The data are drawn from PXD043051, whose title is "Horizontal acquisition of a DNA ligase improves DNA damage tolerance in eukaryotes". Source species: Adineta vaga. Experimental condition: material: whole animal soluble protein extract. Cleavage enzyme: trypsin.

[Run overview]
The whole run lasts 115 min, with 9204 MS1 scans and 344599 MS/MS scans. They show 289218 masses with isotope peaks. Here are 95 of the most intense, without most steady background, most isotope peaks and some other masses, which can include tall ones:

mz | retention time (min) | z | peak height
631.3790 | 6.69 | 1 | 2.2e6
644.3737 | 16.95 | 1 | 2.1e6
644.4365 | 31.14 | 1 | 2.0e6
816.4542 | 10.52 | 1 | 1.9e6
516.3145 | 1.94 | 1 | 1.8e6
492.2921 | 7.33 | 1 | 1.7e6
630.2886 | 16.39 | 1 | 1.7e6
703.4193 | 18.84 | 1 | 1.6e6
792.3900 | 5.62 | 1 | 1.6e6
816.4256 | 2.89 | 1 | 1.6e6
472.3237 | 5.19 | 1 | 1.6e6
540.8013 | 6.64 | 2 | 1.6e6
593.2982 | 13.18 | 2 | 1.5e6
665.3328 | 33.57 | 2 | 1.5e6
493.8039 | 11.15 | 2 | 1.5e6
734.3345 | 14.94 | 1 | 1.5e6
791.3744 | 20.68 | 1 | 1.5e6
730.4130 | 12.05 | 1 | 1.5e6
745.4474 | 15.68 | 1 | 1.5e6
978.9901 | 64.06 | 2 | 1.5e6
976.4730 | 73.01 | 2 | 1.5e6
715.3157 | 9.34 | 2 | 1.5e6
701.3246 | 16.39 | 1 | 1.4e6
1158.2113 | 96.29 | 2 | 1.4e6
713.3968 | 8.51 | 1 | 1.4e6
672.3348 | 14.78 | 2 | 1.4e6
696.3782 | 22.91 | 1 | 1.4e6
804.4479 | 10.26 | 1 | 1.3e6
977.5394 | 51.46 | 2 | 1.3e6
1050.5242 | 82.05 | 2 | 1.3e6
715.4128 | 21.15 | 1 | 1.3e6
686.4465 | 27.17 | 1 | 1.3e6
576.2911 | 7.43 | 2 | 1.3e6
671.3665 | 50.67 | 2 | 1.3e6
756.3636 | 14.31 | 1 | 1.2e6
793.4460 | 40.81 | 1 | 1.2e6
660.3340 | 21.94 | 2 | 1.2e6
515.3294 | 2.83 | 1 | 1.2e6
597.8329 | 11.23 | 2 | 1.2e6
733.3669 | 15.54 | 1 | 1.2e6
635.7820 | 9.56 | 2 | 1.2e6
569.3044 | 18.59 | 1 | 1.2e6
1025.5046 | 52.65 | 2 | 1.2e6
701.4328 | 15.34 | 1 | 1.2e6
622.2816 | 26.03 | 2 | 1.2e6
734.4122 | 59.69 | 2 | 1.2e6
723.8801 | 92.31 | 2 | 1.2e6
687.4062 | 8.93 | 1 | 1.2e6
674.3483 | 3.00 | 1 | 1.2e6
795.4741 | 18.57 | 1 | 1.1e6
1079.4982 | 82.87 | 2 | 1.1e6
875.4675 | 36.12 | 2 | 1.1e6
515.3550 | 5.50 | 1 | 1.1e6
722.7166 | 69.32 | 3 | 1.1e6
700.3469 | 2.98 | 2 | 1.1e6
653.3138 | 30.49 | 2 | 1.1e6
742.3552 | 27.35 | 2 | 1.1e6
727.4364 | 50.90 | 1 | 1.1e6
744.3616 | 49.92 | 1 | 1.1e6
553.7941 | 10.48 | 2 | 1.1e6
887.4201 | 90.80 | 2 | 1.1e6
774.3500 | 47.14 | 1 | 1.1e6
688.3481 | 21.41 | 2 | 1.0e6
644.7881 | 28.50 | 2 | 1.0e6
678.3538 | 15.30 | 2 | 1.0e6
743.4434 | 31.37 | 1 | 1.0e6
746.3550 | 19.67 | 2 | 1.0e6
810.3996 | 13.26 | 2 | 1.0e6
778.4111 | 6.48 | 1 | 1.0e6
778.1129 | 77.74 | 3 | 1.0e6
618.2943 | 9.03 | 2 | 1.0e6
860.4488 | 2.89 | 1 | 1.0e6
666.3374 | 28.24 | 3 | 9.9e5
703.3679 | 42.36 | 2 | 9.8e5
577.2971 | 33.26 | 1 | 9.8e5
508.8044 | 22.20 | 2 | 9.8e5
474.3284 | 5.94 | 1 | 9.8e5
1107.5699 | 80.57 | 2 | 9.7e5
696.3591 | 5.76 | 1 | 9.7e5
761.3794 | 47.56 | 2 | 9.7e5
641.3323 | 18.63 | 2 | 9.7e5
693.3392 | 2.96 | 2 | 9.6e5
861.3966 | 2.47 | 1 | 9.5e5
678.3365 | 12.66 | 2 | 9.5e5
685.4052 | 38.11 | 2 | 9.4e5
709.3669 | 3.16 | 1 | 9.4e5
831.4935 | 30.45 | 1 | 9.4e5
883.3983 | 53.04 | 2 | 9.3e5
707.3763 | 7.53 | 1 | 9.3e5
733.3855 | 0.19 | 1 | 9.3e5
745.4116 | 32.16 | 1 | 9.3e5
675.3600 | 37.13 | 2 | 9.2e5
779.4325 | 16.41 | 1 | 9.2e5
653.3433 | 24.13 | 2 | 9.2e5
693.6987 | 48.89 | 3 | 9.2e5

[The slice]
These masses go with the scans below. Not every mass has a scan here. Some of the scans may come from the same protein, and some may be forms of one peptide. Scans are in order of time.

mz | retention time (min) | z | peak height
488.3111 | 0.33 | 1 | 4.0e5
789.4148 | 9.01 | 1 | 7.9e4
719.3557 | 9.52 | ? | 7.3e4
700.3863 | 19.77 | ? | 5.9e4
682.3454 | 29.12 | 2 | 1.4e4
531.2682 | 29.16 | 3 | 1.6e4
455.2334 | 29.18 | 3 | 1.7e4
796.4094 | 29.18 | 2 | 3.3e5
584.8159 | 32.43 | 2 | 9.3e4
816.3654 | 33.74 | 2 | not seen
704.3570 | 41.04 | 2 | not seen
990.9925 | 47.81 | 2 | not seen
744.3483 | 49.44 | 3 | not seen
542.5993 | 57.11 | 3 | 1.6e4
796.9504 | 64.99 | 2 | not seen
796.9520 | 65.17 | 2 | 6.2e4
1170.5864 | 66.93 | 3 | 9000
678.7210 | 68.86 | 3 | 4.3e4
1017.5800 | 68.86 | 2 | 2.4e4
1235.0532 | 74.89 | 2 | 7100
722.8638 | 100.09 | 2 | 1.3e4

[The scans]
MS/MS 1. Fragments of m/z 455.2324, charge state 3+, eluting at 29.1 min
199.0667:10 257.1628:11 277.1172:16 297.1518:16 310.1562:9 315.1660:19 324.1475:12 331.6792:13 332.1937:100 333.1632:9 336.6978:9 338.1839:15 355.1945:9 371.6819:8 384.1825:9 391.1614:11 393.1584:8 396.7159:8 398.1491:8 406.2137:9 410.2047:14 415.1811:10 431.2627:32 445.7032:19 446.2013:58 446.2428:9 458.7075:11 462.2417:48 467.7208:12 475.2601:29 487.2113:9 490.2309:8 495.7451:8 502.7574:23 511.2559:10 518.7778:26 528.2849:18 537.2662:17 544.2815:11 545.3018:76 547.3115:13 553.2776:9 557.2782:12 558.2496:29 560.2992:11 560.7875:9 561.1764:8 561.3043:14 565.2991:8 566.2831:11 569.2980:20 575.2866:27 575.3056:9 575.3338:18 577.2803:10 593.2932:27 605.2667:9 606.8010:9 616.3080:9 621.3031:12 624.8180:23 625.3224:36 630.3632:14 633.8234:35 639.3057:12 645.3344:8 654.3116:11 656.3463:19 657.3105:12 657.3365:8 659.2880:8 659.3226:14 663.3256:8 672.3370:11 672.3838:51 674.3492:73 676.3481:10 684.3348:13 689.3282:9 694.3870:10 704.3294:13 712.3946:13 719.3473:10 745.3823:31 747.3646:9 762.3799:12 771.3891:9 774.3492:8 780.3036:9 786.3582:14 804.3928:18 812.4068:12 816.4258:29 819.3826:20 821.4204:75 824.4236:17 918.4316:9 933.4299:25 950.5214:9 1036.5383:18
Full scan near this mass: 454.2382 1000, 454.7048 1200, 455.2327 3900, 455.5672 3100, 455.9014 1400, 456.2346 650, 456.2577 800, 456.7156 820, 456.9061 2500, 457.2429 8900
Shortlist:
1) PETSKFENVGQK - confident, 99%
Source protein: CS domain-containing protein (XAT740_LOCUS40476, A0A815U6K0, Adineta ricciae)
Annotation: 332.1937 -> y_3, 431.2627 -> y_4, 545.3018 -> y_5, 674.3492 -> y_6, 821.4204 -> y_7, 475.2601 -> y_8^2, 1036.5383 -> y_9, 518.7778 -> y_9^2, 569.2980 -> y_10^2, 633.8234 -> y_11^2, 415.1811 -> b_4, 819.3826 -> b_7, 410.2047 -> b_7^2, 933.4299 -> b_8, 257.1628 -> y_2-18, 315.1660 -> y_3-17, 528.2849 -> y_5-17, 656.3463 -> y_6-18, 657.3105 -> y_6-17, 804.3928 -> y_7-17, 560.2992 -> y_10-18^2, 560.7875 -> y_10-17^2, 624.8180 -> y_11-18^2, 672.3370 -> b_6-18, 458.7075 -> b_8-17^2, 391.1614 -> int(FEN), 490.2309 -> int(FENV), 625.3224 -> y_11-18^2+i

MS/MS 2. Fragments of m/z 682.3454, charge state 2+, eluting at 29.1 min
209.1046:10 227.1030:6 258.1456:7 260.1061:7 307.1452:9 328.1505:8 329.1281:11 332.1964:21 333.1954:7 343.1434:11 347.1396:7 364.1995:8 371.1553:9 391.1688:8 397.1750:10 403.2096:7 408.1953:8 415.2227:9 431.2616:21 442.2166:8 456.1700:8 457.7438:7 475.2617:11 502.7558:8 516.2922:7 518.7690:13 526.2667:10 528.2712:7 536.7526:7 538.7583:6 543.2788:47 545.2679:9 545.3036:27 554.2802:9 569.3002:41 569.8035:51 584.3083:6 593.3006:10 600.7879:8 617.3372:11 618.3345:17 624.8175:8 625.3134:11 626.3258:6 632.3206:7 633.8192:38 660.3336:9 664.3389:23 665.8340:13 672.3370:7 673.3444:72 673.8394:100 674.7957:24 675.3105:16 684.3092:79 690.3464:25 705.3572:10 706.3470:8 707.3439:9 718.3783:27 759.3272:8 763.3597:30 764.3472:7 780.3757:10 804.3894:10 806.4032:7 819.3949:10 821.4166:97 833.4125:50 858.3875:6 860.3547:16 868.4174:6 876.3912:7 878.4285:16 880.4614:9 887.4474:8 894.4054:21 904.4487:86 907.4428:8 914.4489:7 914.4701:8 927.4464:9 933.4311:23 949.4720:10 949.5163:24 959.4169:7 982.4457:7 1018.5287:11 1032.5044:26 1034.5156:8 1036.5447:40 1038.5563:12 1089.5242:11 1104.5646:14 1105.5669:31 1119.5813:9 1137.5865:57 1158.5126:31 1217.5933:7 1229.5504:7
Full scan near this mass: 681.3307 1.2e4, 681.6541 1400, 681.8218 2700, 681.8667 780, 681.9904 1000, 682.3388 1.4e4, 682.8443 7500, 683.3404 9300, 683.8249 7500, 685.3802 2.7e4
The same neutral mass as scan 1, in a different charge state and at about the same time. Recurring here: that scan's y_4, y_5, y_7, y_8^2, y_9, y_9^2, y_10^2 and y_11^2.
Shortlist:
1) PETSKFENVGQK - confident, 99%
Source protein: CS domain-containing protein (XAT740_LOCUS40476, A0A815U6K0, Adineta ricciae)
Annotation: 332.1964 -> y_3, 431.2616 -> y_4, 545.3036 -> y_5, 821.4166 -> y_7, 949.5163 -> y_8, 475.2617 -> y_8^2, 1036.5447 -> y_9, 518.7690 -> y_9^2, 1137.5865 -> y_10, 569.3002 -> y_10^2, 633.8192 -> y_11^2, 227.1030 -> b_2, 328.1505 -> b_3, 543.2788 -> b_5, 690.3464 -> b_6, 819.3949 -> b_7, 933.4311 -> b_8, 1032.5044 -> b_9, 1089.5242 -> b_10, 545.2679 -> b_10^2, 1217.5933 -> b_11, 258.1456 -> y_2-17, 528.2712 -> y_5-17, 804.3894 -> y_7-17, 1018.5287 -> y_9-18, 1119.5813 -> y_10-18, 624.8175 -> y_11-18^2, 625.3134 -> y_11-17^2, 397.1750 -> b_4-18, 672.3370 -> b_6-18, 536.7526 -> b_10-17^2, 600.7879 -> b_11-17^2, 673.3444 -> precursor-18^2, 673.8394 -> precursor-17^2, 569.8035 -> y_10^2+i

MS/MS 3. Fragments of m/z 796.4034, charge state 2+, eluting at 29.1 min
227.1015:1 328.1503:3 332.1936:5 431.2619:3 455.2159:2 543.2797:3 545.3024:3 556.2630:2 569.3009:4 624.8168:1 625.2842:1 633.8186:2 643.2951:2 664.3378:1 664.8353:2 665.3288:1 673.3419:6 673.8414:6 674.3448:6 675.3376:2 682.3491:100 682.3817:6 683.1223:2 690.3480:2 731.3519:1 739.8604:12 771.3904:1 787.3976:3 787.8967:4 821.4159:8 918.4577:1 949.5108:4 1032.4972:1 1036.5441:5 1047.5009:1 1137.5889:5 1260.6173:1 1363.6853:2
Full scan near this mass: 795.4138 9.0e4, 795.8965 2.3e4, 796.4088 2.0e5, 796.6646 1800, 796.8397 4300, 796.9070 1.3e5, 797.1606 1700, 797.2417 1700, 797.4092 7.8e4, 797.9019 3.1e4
Compared with scan 2, this peptide measures about 228.12 Da heavier. The peaks in common include that scan's y_4, y_5, y_7, y_8, y_9, y_10, y_10^2 and y_11^2. Shifted by that mass: that scan's b_2 to 455.2159 (b_4 here), b_3 to 556.2630 (b_5 here), b_5 to 771.3904 (b_7 here), b_6 to 918.4577 (b_8 here), b_7 to 1047.5009 (b_9 here).
Shortlist:
1) IDPETSKFENVGQK - confident, 99%
Source protein: CS domain-containing protein (XAT740_LOCUS40476, A0A815U6K0, Adineta ricciae)
Annotation: 332.1936 -> y_3, 431.2619 -> y_4, 545.3024 -> y_5, 674.3448 -> y_6, 821.4159 -> y_7, 949.5108 -> y_8, 1036.5441 -> y_9, 1137.5889 -> y_10, 569.3009 -> y_10^2, 633.8186 -> y_11^2, 1363.6853 -> y_12, 682.3491 -> y_12^2, 739.8604 -> y_13^2, 455.2159 -> b_4, 556.2630 -> b_5, 643.2951 -> b_6, 771.3904 -> b_7, 918.4577 -> b_8, 1047.5009 -> b_9, 1260.6173 -> b_11, 624.8168 -> y_11-18^2, 673.3419 -> y_12-18^2, 731.3519 -> y_13-17^2, 625.2842 -> b_6-18, 787.3976 -> precursor-18^2, 787.8967 -> precursor-17^2, 227.1015 -> int(PE), 328.1503 -> int(PET), 543.2797 -> int(PETSK), 690.3480 -> int(PETSKF), 673.8414 -> y_12-18^2+i

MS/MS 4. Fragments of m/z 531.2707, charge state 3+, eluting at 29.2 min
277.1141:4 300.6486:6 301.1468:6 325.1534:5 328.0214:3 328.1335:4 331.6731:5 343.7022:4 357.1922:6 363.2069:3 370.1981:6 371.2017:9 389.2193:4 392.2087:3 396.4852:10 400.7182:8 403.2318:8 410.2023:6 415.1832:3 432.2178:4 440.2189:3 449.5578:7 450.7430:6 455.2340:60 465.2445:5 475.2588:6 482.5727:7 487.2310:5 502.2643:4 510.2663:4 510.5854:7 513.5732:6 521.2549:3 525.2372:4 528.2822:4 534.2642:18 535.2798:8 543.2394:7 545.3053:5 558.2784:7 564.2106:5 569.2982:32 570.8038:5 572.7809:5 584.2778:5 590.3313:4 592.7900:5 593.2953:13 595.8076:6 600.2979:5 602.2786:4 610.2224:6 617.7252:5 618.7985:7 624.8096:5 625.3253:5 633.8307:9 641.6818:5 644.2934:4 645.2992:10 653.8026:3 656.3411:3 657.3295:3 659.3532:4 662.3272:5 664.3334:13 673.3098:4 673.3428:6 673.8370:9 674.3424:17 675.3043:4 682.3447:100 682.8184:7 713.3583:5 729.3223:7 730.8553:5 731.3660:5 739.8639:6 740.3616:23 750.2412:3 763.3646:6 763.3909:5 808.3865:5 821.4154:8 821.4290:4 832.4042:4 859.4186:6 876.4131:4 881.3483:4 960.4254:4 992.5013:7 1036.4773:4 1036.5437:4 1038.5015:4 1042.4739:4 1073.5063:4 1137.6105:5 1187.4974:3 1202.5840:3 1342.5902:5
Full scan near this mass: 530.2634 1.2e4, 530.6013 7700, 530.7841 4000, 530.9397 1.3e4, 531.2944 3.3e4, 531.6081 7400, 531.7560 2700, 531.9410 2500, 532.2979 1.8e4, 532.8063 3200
The same neutral mass as scan 3, in a different charge state and at about the same time. The peaks in common include scan 3's y_5, y_6, y_7, y_9, y_10^2, y_11^2, y_12^2 and y_13^2.
Shortlist:
1) IDPETSKFENVGQK - confident, 99%
Source protein: CS domain-containing protein (XAT740_LOCUS40476, A0A815U6K0, Adineta ricciae)
Annotation: 545.3053 -> y_5, 674.3424 -> y_6, 821.4154 -> y_7, 475.2588 -> y_8^2, 1036.5437 -> y_9, 569.2982 -> y_10^2, 633.8307 -> y_11^2, 682.3447 -> y_12^2, 455.2340 -> y_12^3, 739.8639 -> y_13^2, 528.2822 -> y_5-17, 656.3411 -> y_6-18, 657.3295 -> y_6-17, 510.2663 -> y_9-17^2, 624.8096 -> y_11-18^2, 673.3428 -> y_12-18^2, 673.8370 -> y_12-17^2, 730.8553 -> y_13-18^2, 415.1832 -> int(PETS)

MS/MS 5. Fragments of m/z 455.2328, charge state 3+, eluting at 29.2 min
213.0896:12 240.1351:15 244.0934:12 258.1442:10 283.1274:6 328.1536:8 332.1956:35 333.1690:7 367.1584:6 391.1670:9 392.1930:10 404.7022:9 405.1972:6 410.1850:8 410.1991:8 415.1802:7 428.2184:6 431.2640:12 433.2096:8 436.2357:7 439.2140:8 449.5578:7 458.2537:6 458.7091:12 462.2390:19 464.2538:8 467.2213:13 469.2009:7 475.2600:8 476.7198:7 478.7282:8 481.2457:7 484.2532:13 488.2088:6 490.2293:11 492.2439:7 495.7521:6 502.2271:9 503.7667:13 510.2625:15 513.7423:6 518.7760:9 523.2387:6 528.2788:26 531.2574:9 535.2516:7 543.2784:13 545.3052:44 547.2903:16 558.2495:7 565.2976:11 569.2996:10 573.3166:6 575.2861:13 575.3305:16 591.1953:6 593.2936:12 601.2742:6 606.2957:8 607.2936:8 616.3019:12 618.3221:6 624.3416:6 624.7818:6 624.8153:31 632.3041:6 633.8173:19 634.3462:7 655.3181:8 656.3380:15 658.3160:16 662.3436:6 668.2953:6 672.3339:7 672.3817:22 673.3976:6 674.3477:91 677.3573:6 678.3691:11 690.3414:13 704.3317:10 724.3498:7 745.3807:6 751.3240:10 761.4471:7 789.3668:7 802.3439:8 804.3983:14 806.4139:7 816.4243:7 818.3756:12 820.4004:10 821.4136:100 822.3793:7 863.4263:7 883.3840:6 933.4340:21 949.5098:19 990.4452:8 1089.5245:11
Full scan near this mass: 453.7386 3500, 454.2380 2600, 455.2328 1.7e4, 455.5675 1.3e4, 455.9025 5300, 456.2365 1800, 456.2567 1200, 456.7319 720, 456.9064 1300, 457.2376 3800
The same neutral mass as scan 2, in a different charge state and at about the same time. The peaks in common include that scan's y_4, y_5, y_7, y_8, y_8^2, y_9^2, y_10^2 and y_11^2.
Shortlist:
1) PETSKFENVGQK - confident, 99%
Source protein: CS domain-containing protein (XAT740_LOCUS40476, A0A815U6K0, Adineta ricciae)
Annotation: 332.1956 -> y_3, 431.2640 -> y_4, 545.3052 -> y_5, 674.3477 -> y_6, 821.4136 -> y_7, 949.5098 -> y_8, 475.2600 -> y_8^2, 518.7760 -> y_9^2, 569.2996 -> y_10^2, 633.8173 -> y_11^2, 328.1536 -> b_3, 415.1802 -> b_4, 543.2784 -> b_5, 690.3414 -> b_6, 410.1991 -> b_7^2, 933.4340 -> b_8, 467.2213 -> b_8^2, 1089.5245 -> b_10, 258.1442 -> y_2-17, 528.2788 -> y_5-17, 656.3380 -> y_6-18, 804.3983 -> y_7-17, 510.2625 -> y_9-17^2, 624.8153 -> y_11-18^2, 672.3339 -> b_6-18, 458.7091 -> b_8-17^2, 449.5578 -> precursor-17^3, 244.0934 -> int(EN), 464.2538 -> int(TSKF), 490.2293 -> int(FENV), 492.2439 -> int(SKFE)

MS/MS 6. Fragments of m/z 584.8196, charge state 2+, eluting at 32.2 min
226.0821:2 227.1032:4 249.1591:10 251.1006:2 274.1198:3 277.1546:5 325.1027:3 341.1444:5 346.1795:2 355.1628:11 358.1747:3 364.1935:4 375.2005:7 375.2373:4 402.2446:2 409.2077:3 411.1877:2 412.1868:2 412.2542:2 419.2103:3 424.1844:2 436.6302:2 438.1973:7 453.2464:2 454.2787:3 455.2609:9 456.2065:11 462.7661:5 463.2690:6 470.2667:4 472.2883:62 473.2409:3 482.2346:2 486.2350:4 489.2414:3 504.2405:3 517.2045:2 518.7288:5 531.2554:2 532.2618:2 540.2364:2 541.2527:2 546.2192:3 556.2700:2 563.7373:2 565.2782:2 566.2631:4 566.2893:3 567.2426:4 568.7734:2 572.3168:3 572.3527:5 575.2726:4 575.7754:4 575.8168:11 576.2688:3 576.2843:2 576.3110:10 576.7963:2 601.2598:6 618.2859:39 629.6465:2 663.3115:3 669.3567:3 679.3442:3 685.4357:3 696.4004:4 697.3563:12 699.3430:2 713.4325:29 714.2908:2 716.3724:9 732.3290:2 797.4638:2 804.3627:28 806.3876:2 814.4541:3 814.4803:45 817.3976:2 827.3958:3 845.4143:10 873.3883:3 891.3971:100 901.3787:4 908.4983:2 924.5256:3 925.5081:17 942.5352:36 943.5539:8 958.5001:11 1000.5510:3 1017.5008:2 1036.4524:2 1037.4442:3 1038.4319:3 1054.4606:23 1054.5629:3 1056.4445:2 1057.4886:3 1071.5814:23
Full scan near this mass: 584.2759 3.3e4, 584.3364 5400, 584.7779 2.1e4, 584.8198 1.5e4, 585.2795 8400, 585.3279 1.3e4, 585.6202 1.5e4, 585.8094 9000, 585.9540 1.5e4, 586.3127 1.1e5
Shortlist:
1) PEQTQIPSVR[Methyl] - probable, 85%
Source protein: CS domain-containing protein (XAT740_LOCUS40476, A0A815U6K0, Adineta ricciae)
Annotation: 375.2373 -> y_3, 472.2883 -> y_4, 713.4325 -> y_6, 814.4803 -> y_7, 942.5352 -> y_8, 1071.5814 -> y_9, 227.1032 -> b_2, 355.1628 -> b_3, 456.2065 -> b_4, 697.3563 -> b_6, 454.2787 -> y_4-18, 455.2609 -> y_4-17, 696.4004 -> y_6-17, 924.5256 -> y_8-18, 925.5081 -> y_8-17, 462.7661 -> y_8-18^2, 1054.5629 -> y_9-17, 438.1973 -> b_4-18, 566.2631 -> b_5-18, 567.2426 -> b_5-17, 679.3442 -> b_6-18, 669.3567 -> a_6, 575.8168 -> precursor-18^2, 576.3110 -> precursor-17^2, 358.1747 -> int(QTQ)

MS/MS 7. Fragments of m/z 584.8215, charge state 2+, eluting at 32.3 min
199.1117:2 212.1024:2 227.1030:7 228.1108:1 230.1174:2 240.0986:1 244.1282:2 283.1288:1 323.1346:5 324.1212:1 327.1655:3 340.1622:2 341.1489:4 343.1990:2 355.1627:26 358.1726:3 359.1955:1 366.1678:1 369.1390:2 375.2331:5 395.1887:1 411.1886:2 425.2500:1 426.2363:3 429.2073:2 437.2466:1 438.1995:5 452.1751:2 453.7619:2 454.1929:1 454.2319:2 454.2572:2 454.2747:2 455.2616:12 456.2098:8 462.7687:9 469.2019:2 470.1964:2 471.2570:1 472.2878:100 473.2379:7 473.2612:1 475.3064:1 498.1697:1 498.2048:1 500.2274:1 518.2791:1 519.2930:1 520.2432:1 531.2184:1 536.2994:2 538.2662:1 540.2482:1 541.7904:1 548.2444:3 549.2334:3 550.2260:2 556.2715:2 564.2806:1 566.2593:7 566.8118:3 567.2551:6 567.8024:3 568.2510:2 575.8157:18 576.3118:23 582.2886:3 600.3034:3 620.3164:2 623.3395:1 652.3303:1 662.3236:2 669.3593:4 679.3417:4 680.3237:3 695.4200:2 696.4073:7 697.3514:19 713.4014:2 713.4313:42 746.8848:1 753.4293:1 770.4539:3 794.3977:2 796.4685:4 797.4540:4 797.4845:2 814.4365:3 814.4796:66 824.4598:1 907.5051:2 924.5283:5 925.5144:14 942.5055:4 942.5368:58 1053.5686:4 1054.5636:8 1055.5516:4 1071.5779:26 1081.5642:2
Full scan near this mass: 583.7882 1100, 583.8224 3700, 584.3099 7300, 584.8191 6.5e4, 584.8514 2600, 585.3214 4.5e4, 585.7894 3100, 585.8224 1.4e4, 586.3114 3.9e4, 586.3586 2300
The same precursor as scan 6 and at about the same time. The peaks in common include that scan's b_4, b_6, y_3, y_4, y_6, y_7, y_8 and y_9.
Shortlist:
1) PEQTQIPSVR[Methyl] - probable, 85%
Source protein: CS domain-containing protein (XAT740_LOCUS40476, A0A815U6K0, Adineta ricciae)
Annotation: 375.2331 -> y_3, 472.2878 -> y_4, 713.4313 -> y_6, 814.4796 -> y_7, 942.5368 -> y_8, 1071.5779 -> y_9, 227.1030 -> b_2, 355.1627 -> b_3, 456.2098 -> b_4, 697.3514 -> b_6, 794.3977 -> b_7, 454.2747 -> y_4-18, 455.2616 -> y_4-17, 695.4200 -> y_6-18, 696.4073 -> y_6-17, 796.4685 -> y_7-18, 797.4540 -> y_7-17, 924.5283 -> y_8-18, 925.5144 -> y_8-17, 462.7687 -> y_8-18^2, 1053.5686 -> y_9-18, 438.1995 -> b_4-18, 566.2593 -> b_5-18, 679.3417 -> b_6-18, 680.3237 -> b_6-17, 327.1655 -> a_3, 669.3593 -> a_6, 575.8157 -> precursor-18^2, 576.3118 -> precursor-17^2, 340.1622 -> int(QTQ-18), 343.1990 -> int(TQI), 358.1726 -> int(QTQ), 426.2363 -> int(QIPS), 471.2570 -> int(QTQI)

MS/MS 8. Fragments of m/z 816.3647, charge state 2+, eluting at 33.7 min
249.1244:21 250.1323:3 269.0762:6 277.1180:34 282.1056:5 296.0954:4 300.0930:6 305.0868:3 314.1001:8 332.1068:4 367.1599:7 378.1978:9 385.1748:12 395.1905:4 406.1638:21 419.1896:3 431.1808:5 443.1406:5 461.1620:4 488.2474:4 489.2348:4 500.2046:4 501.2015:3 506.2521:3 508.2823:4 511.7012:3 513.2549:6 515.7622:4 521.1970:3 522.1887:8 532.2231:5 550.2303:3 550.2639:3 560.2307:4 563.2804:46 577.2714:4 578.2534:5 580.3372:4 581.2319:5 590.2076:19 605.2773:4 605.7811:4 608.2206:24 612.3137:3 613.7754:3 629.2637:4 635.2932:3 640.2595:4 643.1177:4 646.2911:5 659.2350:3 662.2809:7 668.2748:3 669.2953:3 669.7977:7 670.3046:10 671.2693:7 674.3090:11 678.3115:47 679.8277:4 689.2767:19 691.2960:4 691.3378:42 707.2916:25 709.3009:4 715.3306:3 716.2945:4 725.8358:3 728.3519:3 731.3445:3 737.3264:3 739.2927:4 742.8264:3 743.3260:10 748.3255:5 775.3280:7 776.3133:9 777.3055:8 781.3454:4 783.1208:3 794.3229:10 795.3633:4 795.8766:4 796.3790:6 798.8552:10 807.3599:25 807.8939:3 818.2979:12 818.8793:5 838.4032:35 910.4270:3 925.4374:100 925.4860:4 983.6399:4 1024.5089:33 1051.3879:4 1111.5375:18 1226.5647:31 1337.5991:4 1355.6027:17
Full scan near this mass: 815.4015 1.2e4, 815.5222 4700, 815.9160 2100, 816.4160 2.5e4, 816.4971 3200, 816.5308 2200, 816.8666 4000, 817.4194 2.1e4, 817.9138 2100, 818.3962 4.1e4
Shortlist:
1) FEEDSVSFQGQSGSK - confident, 99%
Source protein: CS domain-containing protein (XAT740_LOCUS40476, A0A815U6K0, Adineta ricciae)
Annotation: 378.1978 -> y_4, 506.2521 -> y_5, 563.2804 -> y_6, 691.3378 -> y_7, 838.4032 -> y_8, 925.4374 -> y_9, 1024.5089 -> y_10, 1111.5375 -> y_11, 1226.5647 -> y_12, 613.7754 -> y_12^2, 1355.6027 -> y_13, 678.3115 -> y_13^2, 742.8264 -> y_14^2, 277.1180 -> b_2, 406.1638 -> b_3, 521.1970 -> b_4, 608.2206 -> b_5, 707.2916 -> b_6, 794.3229 -> b_7, 488.2474 -> y_5-18, 489.2348 -> y_5-17, 674.3090 -> y_7-17, 605.2773 -> y_12-17^2, 1337.5991 -> y_13-18, 669.2953 -> y_13-18^2, 669.7977 -> y_13-17^2, 590.2076 -> b_5-18, 689.2767 -> b_6-18, 776.3133 -> b_7-18, 249.1244 -> a_2, 807.3599 -> precursor-18^2, 314.1001 -> int(EDS-18), 332.1068 -> int(EDS), 605.7811 -> y_12-17^2+i, 670.3046 -> y_13-17^2+i

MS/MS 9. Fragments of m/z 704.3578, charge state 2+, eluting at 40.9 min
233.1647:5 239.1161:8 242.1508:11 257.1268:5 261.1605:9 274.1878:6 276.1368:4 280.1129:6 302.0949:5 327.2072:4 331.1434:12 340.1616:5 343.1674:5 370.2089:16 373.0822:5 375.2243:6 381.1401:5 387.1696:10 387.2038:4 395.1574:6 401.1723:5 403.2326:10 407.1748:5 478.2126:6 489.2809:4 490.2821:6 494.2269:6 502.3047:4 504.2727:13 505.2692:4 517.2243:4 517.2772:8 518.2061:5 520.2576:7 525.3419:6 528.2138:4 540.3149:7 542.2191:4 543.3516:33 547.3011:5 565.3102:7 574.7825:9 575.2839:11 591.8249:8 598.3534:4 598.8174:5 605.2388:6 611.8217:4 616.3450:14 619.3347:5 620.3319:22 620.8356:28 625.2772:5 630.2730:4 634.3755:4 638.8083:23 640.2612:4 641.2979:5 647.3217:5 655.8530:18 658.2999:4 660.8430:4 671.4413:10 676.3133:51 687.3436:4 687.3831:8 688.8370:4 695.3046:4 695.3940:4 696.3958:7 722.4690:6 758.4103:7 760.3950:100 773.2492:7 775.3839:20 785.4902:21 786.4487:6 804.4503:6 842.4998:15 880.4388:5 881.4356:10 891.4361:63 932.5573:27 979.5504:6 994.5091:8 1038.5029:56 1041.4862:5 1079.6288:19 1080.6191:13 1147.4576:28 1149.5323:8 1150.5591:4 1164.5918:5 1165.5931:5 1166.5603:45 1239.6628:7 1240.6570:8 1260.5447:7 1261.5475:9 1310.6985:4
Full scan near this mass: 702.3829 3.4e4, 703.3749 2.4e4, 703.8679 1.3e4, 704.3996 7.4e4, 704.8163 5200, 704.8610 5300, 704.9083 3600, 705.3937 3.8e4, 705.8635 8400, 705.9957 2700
Shortlist:
1) IQQFMGSNVEVR - confident, 99%
Source protein: Uncharacterized protein (EDS130_LOCUS30926, A0A815E5G6, Adineta ricciae)
Annotation: 274.1878 -> y_2, 403.2326 -> y_3, 502.3047 -> y_4, 616.3450 -> y_5, 760.3950 -> y_7, 891.4361 -> y_8, 1038.5029 -> y_9, 1166.5603 -> y_10, 242.1508 -> b_2, 370.2089 -> b_3, 517.2772 -> b_4, 1149.5323 -> y_10-17, 574.7825 -> y_10-18^2, 638.8083 -> y_11-18^2, 489.2809 -> a_4, 407.1748 -> int(QFM), 575.2839 -> y_10-18^2+i

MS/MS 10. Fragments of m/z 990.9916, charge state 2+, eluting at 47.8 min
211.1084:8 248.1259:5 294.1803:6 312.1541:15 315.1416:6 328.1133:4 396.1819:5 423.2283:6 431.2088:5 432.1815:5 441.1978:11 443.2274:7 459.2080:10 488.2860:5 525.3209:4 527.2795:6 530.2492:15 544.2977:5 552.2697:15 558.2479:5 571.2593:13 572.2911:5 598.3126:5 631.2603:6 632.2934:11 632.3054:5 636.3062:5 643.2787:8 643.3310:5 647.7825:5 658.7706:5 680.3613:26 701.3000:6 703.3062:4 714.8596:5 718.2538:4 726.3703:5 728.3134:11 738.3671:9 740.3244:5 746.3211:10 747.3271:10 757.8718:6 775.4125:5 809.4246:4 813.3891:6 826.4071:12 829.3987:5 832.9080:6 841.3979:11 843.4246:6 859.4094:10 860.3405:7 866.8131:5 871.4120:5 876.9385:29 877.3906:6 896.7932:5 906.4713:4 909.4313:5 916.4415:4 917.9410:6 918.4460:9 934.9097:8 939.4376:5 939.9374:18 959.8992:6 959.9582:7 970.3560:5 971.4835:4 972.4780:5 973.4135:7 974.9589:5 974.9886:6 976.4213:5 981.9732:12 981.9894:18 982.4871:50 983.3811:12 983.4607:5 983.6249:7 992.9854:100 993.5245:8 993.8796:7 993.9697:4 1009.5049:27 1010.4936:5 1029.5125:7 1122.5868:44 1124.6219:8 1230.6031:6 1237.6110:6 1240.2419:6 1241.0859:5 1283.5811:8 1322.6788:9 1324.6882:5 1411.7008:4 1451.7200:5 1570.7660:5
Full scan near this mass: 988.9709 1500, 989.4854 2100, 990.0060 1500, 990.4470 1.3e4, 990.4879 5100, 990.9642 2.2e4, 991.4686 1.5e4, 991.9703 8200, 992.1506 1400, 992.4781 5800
Shortlist:
1) EVTEAESLLSNQKEEFK - confident, 99%
Source protein: DUF4200 domain-containing protein (XAT740_LOCUS58930, A0A816G9U0, Adineta ricciae)
Annotation: 294.1803 -> y_2, 423.2283 -> y_3, 552.2697 -> y_4, 680.3613 -> y_5, 1009.5049 -> y_8, 1122.5868 -> y_9, 1322.6788 -> y_11, 1451.7200 -> y_12, 726.3703 -> y_12^2, 826.4071 -> y_14^2, 876.9385 -> y_15^2, 459.2080 -> b_4, 530.2492 -> b_5, 746.3211 -> b_7, 859.4094 -> b_8, 972.4780 -> b_9, 917.9410 -> b_16^2, 211.1084 -> b_2-18, 312.1541 -> b_3-18, 441.1978 -> b_4-18, 728.3134 -> b_7-18, 841.3979 -> b_8-18, 1411.7008 -> b_13-18, 909.4313 -> b_16-17^2, 981.9894 -> precursor-18^2, 982.4871 -> precursor-17^2, 443.2274 -> int(LSNQ), 918.4460 -> b_16^2+i

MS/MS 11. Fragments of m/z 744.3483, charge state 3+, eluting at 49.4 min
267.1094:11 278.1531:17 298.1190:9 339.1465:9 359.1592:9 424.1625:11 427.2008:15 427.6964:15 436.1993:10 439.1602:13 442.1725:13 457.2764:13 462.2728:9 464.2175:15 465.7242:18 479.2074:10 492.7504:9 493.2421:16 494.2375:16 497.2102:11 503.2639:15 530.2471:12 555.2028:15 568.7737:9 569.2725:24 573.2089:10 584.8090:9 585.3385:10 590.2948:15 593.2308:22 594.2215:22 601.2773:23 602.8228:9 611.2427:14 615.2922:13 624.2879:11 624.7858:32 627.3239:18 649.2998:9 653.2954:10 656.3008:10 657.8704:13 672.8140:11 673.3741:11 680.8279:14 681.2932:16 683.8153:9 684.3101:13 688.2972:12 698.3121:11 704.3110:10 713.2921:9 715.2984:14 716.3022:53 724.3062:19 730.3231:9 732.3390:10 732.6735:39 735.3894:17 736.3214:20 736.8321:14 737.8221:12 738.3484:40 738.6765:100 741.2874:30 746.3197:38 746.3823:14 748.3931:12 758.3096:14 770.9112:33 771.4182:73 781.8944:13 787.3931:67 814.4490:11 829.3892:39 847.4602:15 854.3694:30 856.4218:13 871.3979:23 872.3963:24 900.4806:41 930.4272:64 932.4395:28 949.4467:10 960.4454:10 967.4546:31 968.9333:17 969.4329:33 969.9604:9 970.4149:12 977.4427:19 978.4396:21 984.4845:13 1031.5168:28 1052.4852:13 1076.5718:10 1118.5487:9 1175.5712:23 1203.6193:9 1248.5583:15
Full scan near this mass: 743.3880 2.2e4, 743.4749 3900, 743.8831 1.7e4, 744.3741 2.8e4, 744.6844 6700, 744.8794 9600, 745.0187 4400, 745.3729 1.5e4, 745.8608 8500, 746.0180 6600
Shortlist: none found

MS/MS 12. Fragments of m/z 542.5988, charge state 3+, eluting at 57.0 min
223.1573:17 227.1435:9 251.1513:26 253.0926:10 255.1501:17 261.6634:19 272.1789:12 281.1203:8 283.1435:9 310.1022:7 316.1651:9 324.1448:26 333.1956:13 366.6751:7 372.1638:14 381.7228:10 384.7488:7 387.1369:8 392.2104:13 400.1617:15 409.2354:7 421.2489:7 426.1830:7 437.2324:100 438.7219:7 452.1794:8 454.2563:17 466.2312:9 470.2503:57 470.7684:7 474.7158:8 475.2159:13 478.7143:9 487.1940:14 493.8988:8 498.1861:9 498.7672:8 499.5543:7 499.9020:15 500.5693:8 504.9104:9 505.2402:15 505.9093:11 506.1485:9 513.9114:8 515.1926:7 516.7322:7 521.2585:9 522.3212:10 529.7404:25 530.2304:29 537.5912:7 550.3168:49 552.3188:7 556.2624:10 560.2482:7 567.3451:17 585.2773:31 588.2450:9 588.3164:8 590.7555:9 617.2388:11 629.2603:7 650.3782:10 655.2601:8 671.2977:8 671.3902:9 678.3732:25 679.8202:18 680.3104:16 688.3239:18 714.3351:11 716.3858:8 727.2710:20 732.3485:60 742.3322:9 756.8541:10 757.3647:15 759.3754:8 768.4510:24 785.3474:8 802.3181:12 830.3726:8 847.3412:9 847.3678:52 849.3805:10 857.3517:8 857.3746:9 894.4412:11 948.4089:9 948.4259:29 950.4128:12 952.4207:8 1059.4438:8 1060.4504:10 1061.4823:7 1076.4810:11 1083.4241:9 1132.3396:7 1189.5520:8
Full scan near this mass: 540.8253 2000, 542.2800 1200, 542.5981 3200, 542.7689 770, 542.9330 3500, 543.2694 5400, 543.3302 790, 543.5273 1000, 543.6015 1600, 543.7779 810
Shortlist:
1) LHWLQTDFDHWK - confident, 99%
Source protein: CS domain-containing protein (XAT740_LOCUS40476, A0A815U6K0, Adineta ricciae)
Annotation: 333.1956 -> y_2, 470.2503 -> y_3, 585.2773 -> y_4, 732.3485 -> y_5, 366.6751 -> y_5^2, 847.3678 -> y_6, 948.4259 -> y_7, 474.7158 -> y_7^2, 1076.4810 -> y_8, 1189.5520 -> y_9, 688.3239 -> y_10^2, 756.8541 -> y_11^2, 251.1513 -> b_2, 437.2324 -> b_3, 550.3168 -> b_4, 678.3732 -> b_5, 894.4412 -> b_7, 521.2585 -> b_8^2, 316.1651 -> y_2-17, 714.3351 -> y_5-18, 1059.4438 -> y_8-17, 529.7404 -> y_8-18^2, 530.2304 -> y_8-17^2, 679.8202 -> y_10-17^2, 438.7219 -> b_7-18^2, 223.1573 -> a_2, 409.2354 -> a_3, 522.3212 -> a_4, 650.3782 -> a_5, 253.0926 -> int(DH), 324.1448 -> int(HW), 400.1617 -> int(FDH), 515.1926 -> int(DFDH), 1060.4504 -> y_8-17+i

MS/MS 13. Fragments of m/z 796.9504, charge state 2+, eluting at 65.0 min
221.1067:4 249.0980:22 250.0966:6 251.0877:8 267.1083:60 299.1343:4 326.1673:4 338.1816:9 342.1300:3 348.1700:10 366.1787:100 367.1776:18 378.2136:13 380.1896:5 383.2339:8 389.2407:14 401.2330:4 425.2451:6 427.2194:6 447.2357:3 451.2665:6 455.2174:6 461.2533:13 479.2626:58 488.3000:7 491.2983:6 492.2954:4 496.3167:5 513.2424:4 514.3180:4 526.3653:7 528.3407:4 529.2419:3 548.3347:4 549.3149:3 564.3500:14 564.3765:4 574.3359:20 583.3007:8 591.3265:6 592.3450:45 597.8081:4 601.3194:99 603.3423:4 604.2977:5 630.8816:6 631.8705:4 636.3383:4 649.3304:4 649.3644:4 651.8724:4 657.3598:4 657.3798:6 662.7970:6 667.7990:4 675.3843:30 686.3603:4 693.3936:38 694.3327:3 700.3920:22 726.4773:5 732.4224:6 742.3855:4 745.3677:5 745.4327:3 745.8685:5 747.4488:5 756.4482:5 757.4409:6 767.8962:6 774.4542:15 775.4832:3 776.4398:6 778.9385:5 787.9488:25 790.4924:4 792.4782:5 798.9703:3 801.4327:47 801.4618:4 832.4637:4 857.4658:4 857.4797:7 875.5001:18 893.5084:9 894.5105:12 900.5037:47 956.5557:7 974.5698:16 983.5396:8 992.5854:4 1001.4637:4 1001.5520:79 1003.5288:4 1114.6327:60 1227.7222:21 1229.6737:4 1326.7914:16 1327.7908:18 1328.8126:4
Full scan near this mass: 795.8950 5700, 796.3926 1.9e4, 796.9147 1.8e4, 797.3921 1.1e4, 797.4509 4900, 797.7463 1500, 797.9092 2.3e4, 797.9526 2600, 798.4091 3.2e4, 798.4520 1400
Shortlist:
1) EHVLLTVTVPDLEK - confident, 99%
Source protein: CS domain-containing protein (XAT740_LOCUS40476, A0A815U6K0, Adineta ricciae)
Annotation: 389.2407 -> y_3, 601.3194 -> y_5, 700.3920 -> y_6, 801.4327 -> y_7, 900.5037 -> y_8, 1001.5520 -> y_9, 1114.6327 -> y_10, 1227.7222 -> y_11, 1326.7914 -> y_12, 732.4224 -> y_13^2, 267.1083 -> b_2, 366.1787 -> b_3, 479.2626 -> b_4, 592.3450 -> b_5, 693.3936 -> b_6, 893.5084 -> b_8, 992.5854 -> b_9, 583.3007 -> y_5-18, 983.5396 -> y_9-18, 549.3149 -> y_10-17^2, 249.0980 -> b_2-18, 348.1700 -> b_3-18, 461.2533 -> b_4-18, 574.3359 -> b_5-18, 675.3843 -> b_6-18, 774.4542 -> b_7-18, 875.5001 -> b_8-18, 974.5698 -> b_9-18, 338.1816 -> a_3, 451.2665 -> a_4, 564.3500 -> a_5, 787.9488 -> precursor-18^2, 455.2174 -> int(PDLE), 1327.7908 -> y_12+i

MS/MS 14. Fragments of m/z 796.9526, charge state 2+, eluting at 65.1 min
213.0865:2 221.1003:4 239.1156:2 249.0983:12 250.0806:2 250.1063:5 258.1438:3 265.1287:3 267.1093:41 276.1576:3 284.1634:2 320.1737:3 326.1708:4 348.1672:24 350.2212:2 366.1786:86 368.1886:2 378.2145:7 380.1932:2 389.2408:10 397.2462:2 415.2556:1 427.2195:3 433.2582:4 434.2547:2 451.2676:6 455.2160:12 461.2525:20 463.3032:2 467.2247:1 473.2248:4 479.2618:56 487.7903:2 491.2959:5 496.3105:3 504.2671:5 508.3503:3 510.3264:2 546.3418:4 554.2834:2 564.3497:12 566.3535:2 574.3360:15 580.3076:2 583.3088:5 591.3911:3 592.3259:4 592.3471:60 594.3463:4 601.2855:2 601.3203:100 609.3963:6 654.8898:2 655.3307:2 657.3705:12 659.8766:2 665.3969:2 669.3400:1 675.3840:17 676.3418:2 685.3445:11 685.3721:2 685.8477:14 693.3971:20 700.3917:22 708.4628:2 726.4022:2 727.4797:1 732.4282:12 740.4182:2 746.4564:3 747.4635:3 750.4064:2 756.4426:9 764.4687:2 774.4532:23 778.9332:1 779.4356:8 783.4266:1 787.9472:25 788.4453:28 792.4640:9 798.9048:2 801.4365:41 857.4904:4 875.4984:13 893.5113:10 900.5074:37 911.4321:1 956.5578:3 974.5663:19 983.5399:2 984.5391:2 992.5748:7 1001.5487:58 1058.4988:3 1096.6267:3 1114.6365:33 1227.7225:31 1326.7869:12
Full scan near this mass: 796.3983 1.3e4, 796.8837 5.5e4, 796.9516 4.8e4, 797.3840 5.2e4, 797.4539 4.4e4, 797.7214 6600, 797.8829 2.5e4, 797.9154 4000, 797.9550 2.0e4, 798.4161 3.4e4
Same precursor as scan 13 and at about the same time. Shared peaks include that scan's y_6, y_7, y_8, y_9, y_10, y_11, y_12 and y_13^2.
Shortlist:
1) EHVLLTVTVPDLEK - confident, 99%
Source protein: CS domain-containing protein (XAT740_LOCUS40476, A0A815U6K0, Adineta ricciae)
Annotation: 276.1576 -> y_2, 389.2408 -> y_3, 504.2671 -> y_4, 601.3203 -> y_5, 700.3917 -> y_6, 801.4365 -> y_7, 900.5074 -> y_8, 1001.5487 -> y_9, 1114.6365 -> y_10, 1227.7225 -> y_11, 1326.7869 -> y_12, 732.4282 -> y_13^2, 267.1093 -> b_2, 366.1786 -> b_3, 479.2618 -> b_4, 592.3471 -> b_5, 693.3971 -> b_6, 792.4640 -> b_7, 893.5113 -> b_8, 992.5748 -> b_9, 258.1438 -> y_2-18, 583.3088 -> y_5-18, 783.4266 -> y_7-18, 983.5399 -> y_9-18, 1096.6267 -> y_10-18, 654.8898 -> y_12-18^2, 249.0983 -> b_2-18, 348.1672 -> b_3-18, 461.2525 -> b_4-18, 574.3360 -> b_5-18, 675.3840 -> b_6-18, 774.4532 -> b_7-18, 875.4984 -> b_8-18, 974.5663 -> b_9-18, 487.7903 -> b_9-18^2, 239.1156 -> a_2, 451.2676 -> a_4, 564.3497 -> a_5, 665.3969 -> a_6, 764.4687 -> a_7, 787.9472 -> precursor-18^2, 213.0865 -> int(PD), 326.1708 -> int(PDL), 350.2212 -> int(HVL), 397.2462 -> int(VTVP), 415.2556 -> int(LTVT), 455.2160 -> int(PDLE), 463.3032 -> int(HVLL), 788.4453 -> precursor-18^2+i, 984.5391 -> y_9-18+i

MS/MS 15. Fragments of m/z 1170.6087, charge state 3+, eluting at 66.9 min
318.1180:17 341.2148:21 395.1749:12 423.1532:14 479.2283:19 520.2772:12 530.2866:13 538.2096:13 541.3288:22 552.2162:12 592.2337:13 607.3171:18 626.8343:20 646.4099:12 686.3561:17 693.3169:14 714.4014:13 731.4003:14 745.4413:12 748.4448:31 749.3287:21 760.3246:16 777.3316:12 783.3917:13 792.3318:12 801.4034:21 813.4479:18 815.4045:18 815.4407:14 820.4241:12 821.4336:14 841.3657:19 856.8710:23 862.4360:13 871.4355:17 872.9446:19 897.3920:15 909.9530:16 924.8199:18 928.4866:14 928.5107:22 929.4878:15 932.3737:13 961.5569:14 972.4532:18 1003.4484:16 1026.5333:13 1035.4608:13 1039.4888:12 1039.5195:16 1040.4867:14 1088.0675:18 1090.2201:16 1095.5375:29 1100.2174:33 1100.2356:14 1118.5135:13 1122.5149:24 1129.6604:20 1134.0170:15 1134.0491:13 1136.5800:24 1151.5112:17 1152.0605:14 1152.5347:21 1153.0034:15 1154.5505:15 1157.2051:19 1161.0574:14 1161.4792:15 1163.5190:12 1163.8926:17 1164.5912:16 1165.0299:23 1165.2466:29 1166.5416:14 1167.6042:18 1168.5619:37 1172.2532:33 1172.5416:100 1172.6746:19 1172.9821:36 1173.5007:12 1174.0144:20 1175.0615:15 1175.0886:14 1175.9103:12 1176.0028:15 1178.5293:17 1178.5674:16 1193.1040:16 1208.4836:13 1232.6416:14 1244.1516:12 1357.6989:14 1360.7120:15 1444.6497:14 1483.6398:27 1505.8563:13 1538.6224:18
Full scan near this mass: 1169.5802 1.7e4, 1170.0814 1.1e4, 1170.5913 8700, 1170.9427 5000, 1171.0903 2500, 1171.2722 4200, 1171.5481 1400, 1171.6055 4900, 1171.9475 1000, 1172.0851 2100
Shortlist: not identified

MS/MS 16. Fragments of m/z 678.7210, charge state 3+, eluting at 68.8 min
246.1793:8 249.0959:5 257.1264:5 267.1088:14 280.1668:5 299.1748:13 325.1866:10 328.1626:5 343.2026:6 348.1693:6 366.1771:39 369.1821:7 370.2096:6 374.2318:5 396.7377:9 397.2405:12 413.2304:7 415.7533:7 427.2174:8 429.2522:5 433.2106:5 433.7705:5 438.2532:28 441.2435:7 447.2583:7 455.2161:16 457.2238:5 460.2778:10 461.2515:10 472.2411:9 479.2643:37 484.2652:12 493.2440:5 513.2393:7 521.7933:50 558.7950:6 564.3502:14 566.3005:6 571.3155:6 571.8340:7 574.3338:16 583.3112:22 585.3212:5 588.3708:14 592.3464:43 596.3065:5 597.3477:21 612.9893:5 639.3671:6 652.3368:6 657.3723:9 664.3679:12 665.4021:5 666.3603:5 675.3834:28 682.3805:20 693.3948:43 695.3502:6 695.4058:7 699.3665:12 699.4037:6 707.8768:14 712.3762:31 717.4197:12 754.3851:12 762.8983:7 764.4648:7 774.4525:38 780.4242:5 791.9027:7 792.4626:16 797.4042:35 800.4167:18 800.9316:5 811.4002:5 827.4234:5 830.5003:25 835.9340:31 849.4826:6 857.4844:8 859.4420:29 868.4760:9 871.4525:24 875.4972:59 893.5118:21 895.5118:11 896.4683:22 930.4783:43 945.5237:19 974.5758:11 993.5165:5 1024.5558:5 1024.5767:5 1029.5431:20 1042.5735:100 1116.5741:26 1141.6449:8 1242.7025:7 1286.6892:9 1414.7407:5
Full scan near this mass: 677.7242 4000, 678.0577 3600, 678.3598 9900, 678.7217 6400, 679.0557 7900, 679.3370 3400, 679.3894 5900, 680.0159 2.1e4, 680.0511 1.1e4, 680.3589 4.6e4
Against scan 14, this peptide measures about 441.25 Da heavier. Recurring here: scan 14's b_2, b_3, b_4, b_5, b_6, b_7 and b_8. Moved by the same mass: scan 14's y_2 to 717.4197 (y_6 here), y_3 to 830.5003 (y_7 here), y_4 to 945.5237 (y_8 here), y_5 to 1042.5735 (y_9 here), y_6 to 1141.6449 (y_10 here).
Shortlist:
1) EHVLLTVTVPDLEKVDVK - confident, 99%
Source protein: CS domain-containing protein (XAT740_LOCUS40476, A0A815U6K0, Adineta ricciae)
Annotation: 246.1793 -> y_2, 460.2778 -> y_4, 588.3708 -> y_5, 717.4197 -> y_6, 830.5003 -> y_7, 415.7533 -> y_7^2, 945.5237 -> y_8, 1042.5735 -> y_9, 521.7933 -> y_9^2, 1141.6449 -> y_10, 1242.7025 -> y_11, 267.1088 -> b_2, 366.1771 -> b_3, 479.2643 -> b_4, 592.3464 -> b_5, 693.3948 -> b_6, 792.4626 -> b_7, 396.7377 -> b_7^2, 893.5118 -> b_8, 447.2583 -> b_8^2, 343.2026 -> y_3-18, 699.4037 -> y_6-18, 1024.5767 -> y_9-18, 249.0959 -> b_2-18, 348.1693 -> b_3-18, 461.2515 -> b_4-18, 574.3338 -> b_5-18, 675.3834 -> b_6-18, 774.4525 -> b_7-18, 875.4972 -> b_8-18, 438.2532 -> b_8-18^2, 974.5758 -> b_9-18, 564.3502 -> a_5, 665.4021 -> a_6, 764.4648 -> a_7, 455.2161 -> int(PDLE), 472.2411 -> int(EKVD), 583.3112 -> int(PDLEK), 682.3805 -> int(PDLEKV)

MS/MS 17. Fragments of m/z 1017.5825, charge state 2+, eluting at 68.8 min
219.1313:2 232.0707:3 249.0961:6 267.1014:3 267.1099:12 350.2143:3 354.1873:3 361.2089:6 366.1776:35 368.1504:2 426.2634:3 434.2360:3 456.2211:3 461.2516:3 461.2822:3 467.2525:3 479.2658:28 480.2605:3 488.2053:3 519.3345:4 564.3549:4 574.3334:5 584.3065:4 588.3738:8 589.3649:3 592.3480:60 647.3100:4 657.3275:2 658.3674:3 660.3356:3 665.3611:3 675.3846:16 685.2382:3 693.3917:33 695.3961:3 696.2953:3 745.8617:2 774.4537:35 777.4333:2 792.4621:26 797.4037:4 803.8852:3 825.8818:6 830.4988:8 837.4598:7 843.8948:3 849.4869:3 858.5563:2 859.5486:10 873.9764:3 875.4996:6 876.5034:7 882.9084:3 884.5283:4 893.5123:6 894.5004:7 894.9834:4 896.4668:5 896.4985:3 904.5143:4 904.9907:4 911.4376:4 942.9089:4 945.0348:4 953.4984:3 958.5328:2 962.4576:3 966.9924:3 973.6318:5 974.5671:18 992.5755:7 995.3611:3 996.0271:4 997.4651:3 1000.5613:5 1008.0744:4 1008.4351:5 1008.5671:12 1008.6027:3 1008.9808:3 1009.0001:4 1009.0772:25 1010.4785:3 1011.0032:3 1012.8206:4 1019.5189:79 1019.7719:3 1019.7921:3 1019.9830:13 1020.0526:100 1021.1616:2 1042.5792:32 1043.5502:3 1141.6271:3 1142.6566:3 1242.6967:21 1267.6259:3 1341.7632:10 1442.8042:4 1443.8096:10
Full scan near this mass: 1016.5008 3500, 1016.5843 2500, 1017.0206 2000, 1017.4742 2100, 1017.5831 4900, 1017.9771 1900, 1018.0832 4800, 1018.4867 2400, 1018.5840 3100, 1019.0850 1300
Same neutral mass as scan 16, in a different charge state and at about the same time. Shared peaks include scan 16's b_5, b_6, b_7, b_8, y_5, y_7, y_9 and y_11.
Shortlist:
1) EHVLLTVTVPDLEKVDVK - confident, 98%
Source protein: CS domain-containing protein (XAT740_LOCUS40476, A0A815U6K0, Adineta ricciae)
Annotation: 361.2089 -> y_3, 588.3738 -> y_5, 830.4988 -> y_7, 1042.5792 -> y_9, 1242.6967 -> y_11, 1341.7632 -> y_12, 1442.8042 -> y_13, 884.5283 -> y_16^2, 267.1099 -> b_2, 366.1776 -> b_3, 479.2658 -> b_4, 592.3480 -> b_5, 693.3917 -> b_6, 792.4621 -> b_7, 893.5123 -> b_8, 992.5755 -> b_9, 894.9834 -> b_16^2, 249.0961 -> b_2-18, 461.2516 -> b_4-18, 574.3334 -> b_5-18, 675.3846 -> b_6-18, 774.4537 -> b_7-18, 875.4996 -> b_8-18, 974.5671 -> b_9-18, 564.3549 -> a_5, 1008.5671 -> precursor-18^2, 1009.0772 -> precursor-17^2, 876.5034 -> b_8-18+i

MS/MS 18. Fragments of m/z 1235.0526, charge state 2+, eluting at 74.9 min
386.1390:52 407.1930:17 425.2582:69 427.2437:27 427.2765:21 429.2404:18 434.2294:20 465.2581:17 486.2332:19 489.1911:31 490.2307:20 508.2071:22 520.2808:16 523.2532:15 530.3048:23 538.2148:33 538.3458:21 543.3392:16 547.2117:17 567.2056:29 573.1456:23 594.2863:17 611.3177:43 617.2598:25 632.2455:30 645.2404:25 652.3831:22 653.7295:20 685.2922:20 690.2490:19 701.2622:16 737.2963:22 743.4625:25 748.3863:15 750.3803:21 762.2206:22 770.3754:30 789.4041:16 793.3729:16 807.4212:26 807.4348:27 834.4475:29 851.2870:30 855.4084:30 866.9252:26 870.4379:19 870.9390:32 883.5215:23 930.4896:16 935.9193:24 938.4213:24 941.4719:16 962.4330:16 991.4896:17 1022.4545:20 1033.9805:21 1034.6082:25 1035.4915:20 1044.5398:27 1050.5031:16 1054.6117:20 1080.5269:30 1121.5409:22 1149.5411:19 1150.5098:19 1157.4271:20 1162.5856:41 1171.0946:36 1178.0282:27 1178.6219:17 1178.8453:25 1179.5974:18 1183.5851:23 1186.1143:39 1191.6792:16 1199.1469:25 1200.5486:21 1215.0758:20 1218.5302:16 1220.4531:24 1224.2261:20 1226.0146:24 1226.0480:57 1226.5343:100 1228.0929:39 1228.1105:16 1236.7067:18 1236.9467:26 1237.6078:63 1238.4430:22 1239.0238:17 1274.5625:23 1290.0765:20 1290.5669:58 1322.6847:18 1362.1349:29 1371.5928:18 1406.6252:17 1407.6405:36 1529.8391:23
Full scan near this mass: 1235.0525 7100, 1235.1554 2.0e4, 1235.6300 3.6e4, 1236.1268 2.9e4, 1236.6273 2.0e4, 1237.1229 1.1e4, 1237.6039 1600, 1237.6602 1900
Shortlist: not identified

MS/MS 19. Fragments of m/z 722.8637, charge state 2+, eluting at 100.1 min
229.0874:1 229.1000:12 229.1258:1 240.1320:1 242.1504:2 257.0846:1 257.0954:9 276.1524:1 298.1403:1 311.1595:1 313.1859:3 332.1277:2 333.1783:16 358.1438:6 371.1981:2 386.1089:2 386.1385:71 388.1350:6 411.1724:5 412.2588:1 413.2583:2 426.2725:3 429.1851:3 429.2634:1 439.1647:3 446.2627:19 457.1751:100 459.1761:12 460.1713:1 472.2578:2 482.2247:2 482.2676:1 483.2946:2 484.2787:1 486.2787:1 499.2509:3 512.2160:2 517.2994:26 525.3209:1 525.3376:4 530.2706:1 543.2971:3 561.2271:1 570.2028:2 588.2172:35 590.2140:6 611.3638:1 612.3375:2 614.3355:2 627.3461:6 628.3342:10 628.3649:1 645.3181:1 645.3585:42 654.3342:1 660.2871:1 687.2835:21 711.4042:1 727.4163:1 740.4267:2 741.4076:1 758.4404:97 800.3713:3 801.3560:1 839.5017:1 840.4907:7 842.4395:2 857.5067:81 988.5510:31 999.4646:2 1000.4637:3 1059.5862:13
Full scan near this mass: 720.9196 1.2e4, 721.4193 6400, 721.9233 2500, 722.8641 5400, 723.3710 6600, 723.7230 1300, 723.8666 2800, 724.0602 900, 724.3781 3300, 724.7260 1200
Shortlist:
1) C[Pyro-carbamidomethyl]LEAMVLQALGEK - likely, 75%
Source protein: Uncharacterized protein (EDS130_LOCUS30926, A0A815E5G6, Adineta ricciae), if the peptide is right
Annotation: 276.1524 -> y_2, 333.1783 -> y_3, 446.2627 -> y_4, 517.2994 -> y_5, 645.3585 -> y_6, 758.4404 -> y_7, 857.5067 -> y_8, 429.2634 -> y_8^2, 988.5510 -> y_9, 1059.5862 -> y_10, 257.0954 -> b_2, 386.1385 -> b_3, 457.1751 -> b_4, 588.2172 -> b_5, 687.2835 -> b_6, 800.3713 -> b_7, 999.4646 -> b_9, 627.3461 -> y_6-18, 628.3342 -> y_6-17, 740.4267 -> y_7-18, 741.4076 -> y_7-17, 839.5017 -> y_8-18, 840.4907 -> y_8-17, 439.1647 -> b_4-18, 570.2028 -> b_5-18, 229.1000 -> a_2, 358.1438 -> a_3, 242.1504 -> int(LQ), 313.1859 -> int(LQA), 332.1277 -> int(EAM), 412.2588 -> int(VLQA), 426.2725 -> int(LQAL), 472.2578 -> int(MVLQ)

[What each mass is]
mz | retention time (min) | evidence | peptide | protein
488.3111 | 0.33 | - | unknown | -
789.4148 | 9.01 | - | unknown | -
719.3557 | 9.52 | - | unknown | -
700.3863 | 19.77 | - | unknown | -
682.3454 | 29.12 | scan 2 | PETSKFENVGQK | CS domain-containing protein (A0A815U6K0)
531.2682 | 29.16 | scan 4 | IDPETSKFENVGQK | CS domain-containing protein (A0A815U6K0)
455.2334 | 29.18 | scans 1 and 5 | PETSKFENVGQK | CS domain-containing protein (A0A815U6K0)
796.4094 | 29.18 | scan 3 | IDPETSKFENVGQK | CS domain-containing protein (A0A815U6K0)
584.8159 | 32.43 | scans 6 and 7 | PEQTQIPSVR[Methyl] | CS domain-containing protein (A0A815U6K0)
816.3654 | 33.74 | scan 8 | FEEDSVSFQGQSGSK | CS domain-containing protein (A0A815U6K0)
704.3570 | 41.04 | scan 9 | IQQFMGSNVEVR | Uncharacterized protein (A0A815E5G6)
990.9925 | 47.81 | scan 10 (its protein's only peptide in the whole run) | EVTEAESLLSNQKEEFK | DUF4200 domain-containing protein (A0A816G9U0) (rests on one peptide)
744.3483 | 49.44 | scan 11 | unknown | -
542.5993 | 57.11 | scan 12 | LHWLQTDFDHWK | CS domain-containing protein (A0A815U6K0)
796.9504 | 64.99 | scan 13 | EHVLLTVTVPDLEK | CS domain-containing protein (A0A815U6K0)
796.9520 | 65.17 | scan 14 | EHVLLTVTVPDLEK | CS domain-containing protein (A0A815U6K0)
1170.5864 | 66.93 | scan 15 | unknown | -
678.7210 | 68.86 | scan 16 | EHVLLTVTVPDLEKVDVK | CS domain-containing protein (A0A815U6K0)
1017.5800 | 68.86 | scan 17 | EHVLLTVTVPDLEKVDVK | CS domain-containing protein (A0A815U6K0)
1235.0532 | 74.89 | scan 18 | unknown | -
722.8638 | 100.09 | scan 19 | C[Pyro-carbamidomethyl]LEAMVLQALGEK (uncertain) | Uncharacterized protein (A0A815E5G6), if the peptide is right

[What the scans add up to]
- Scans 1, 2, 3, 4, 5, 6, 7, 8, 12, 13, 14, 16 and 17: 7 peptides of CS domain-containing protein (XAT740_LOCUS40476, A0A815U6K0, Adineta ricciae). These scans cover residues 2-11, 17-49, 67-80 and 106-117 of its 220 residues.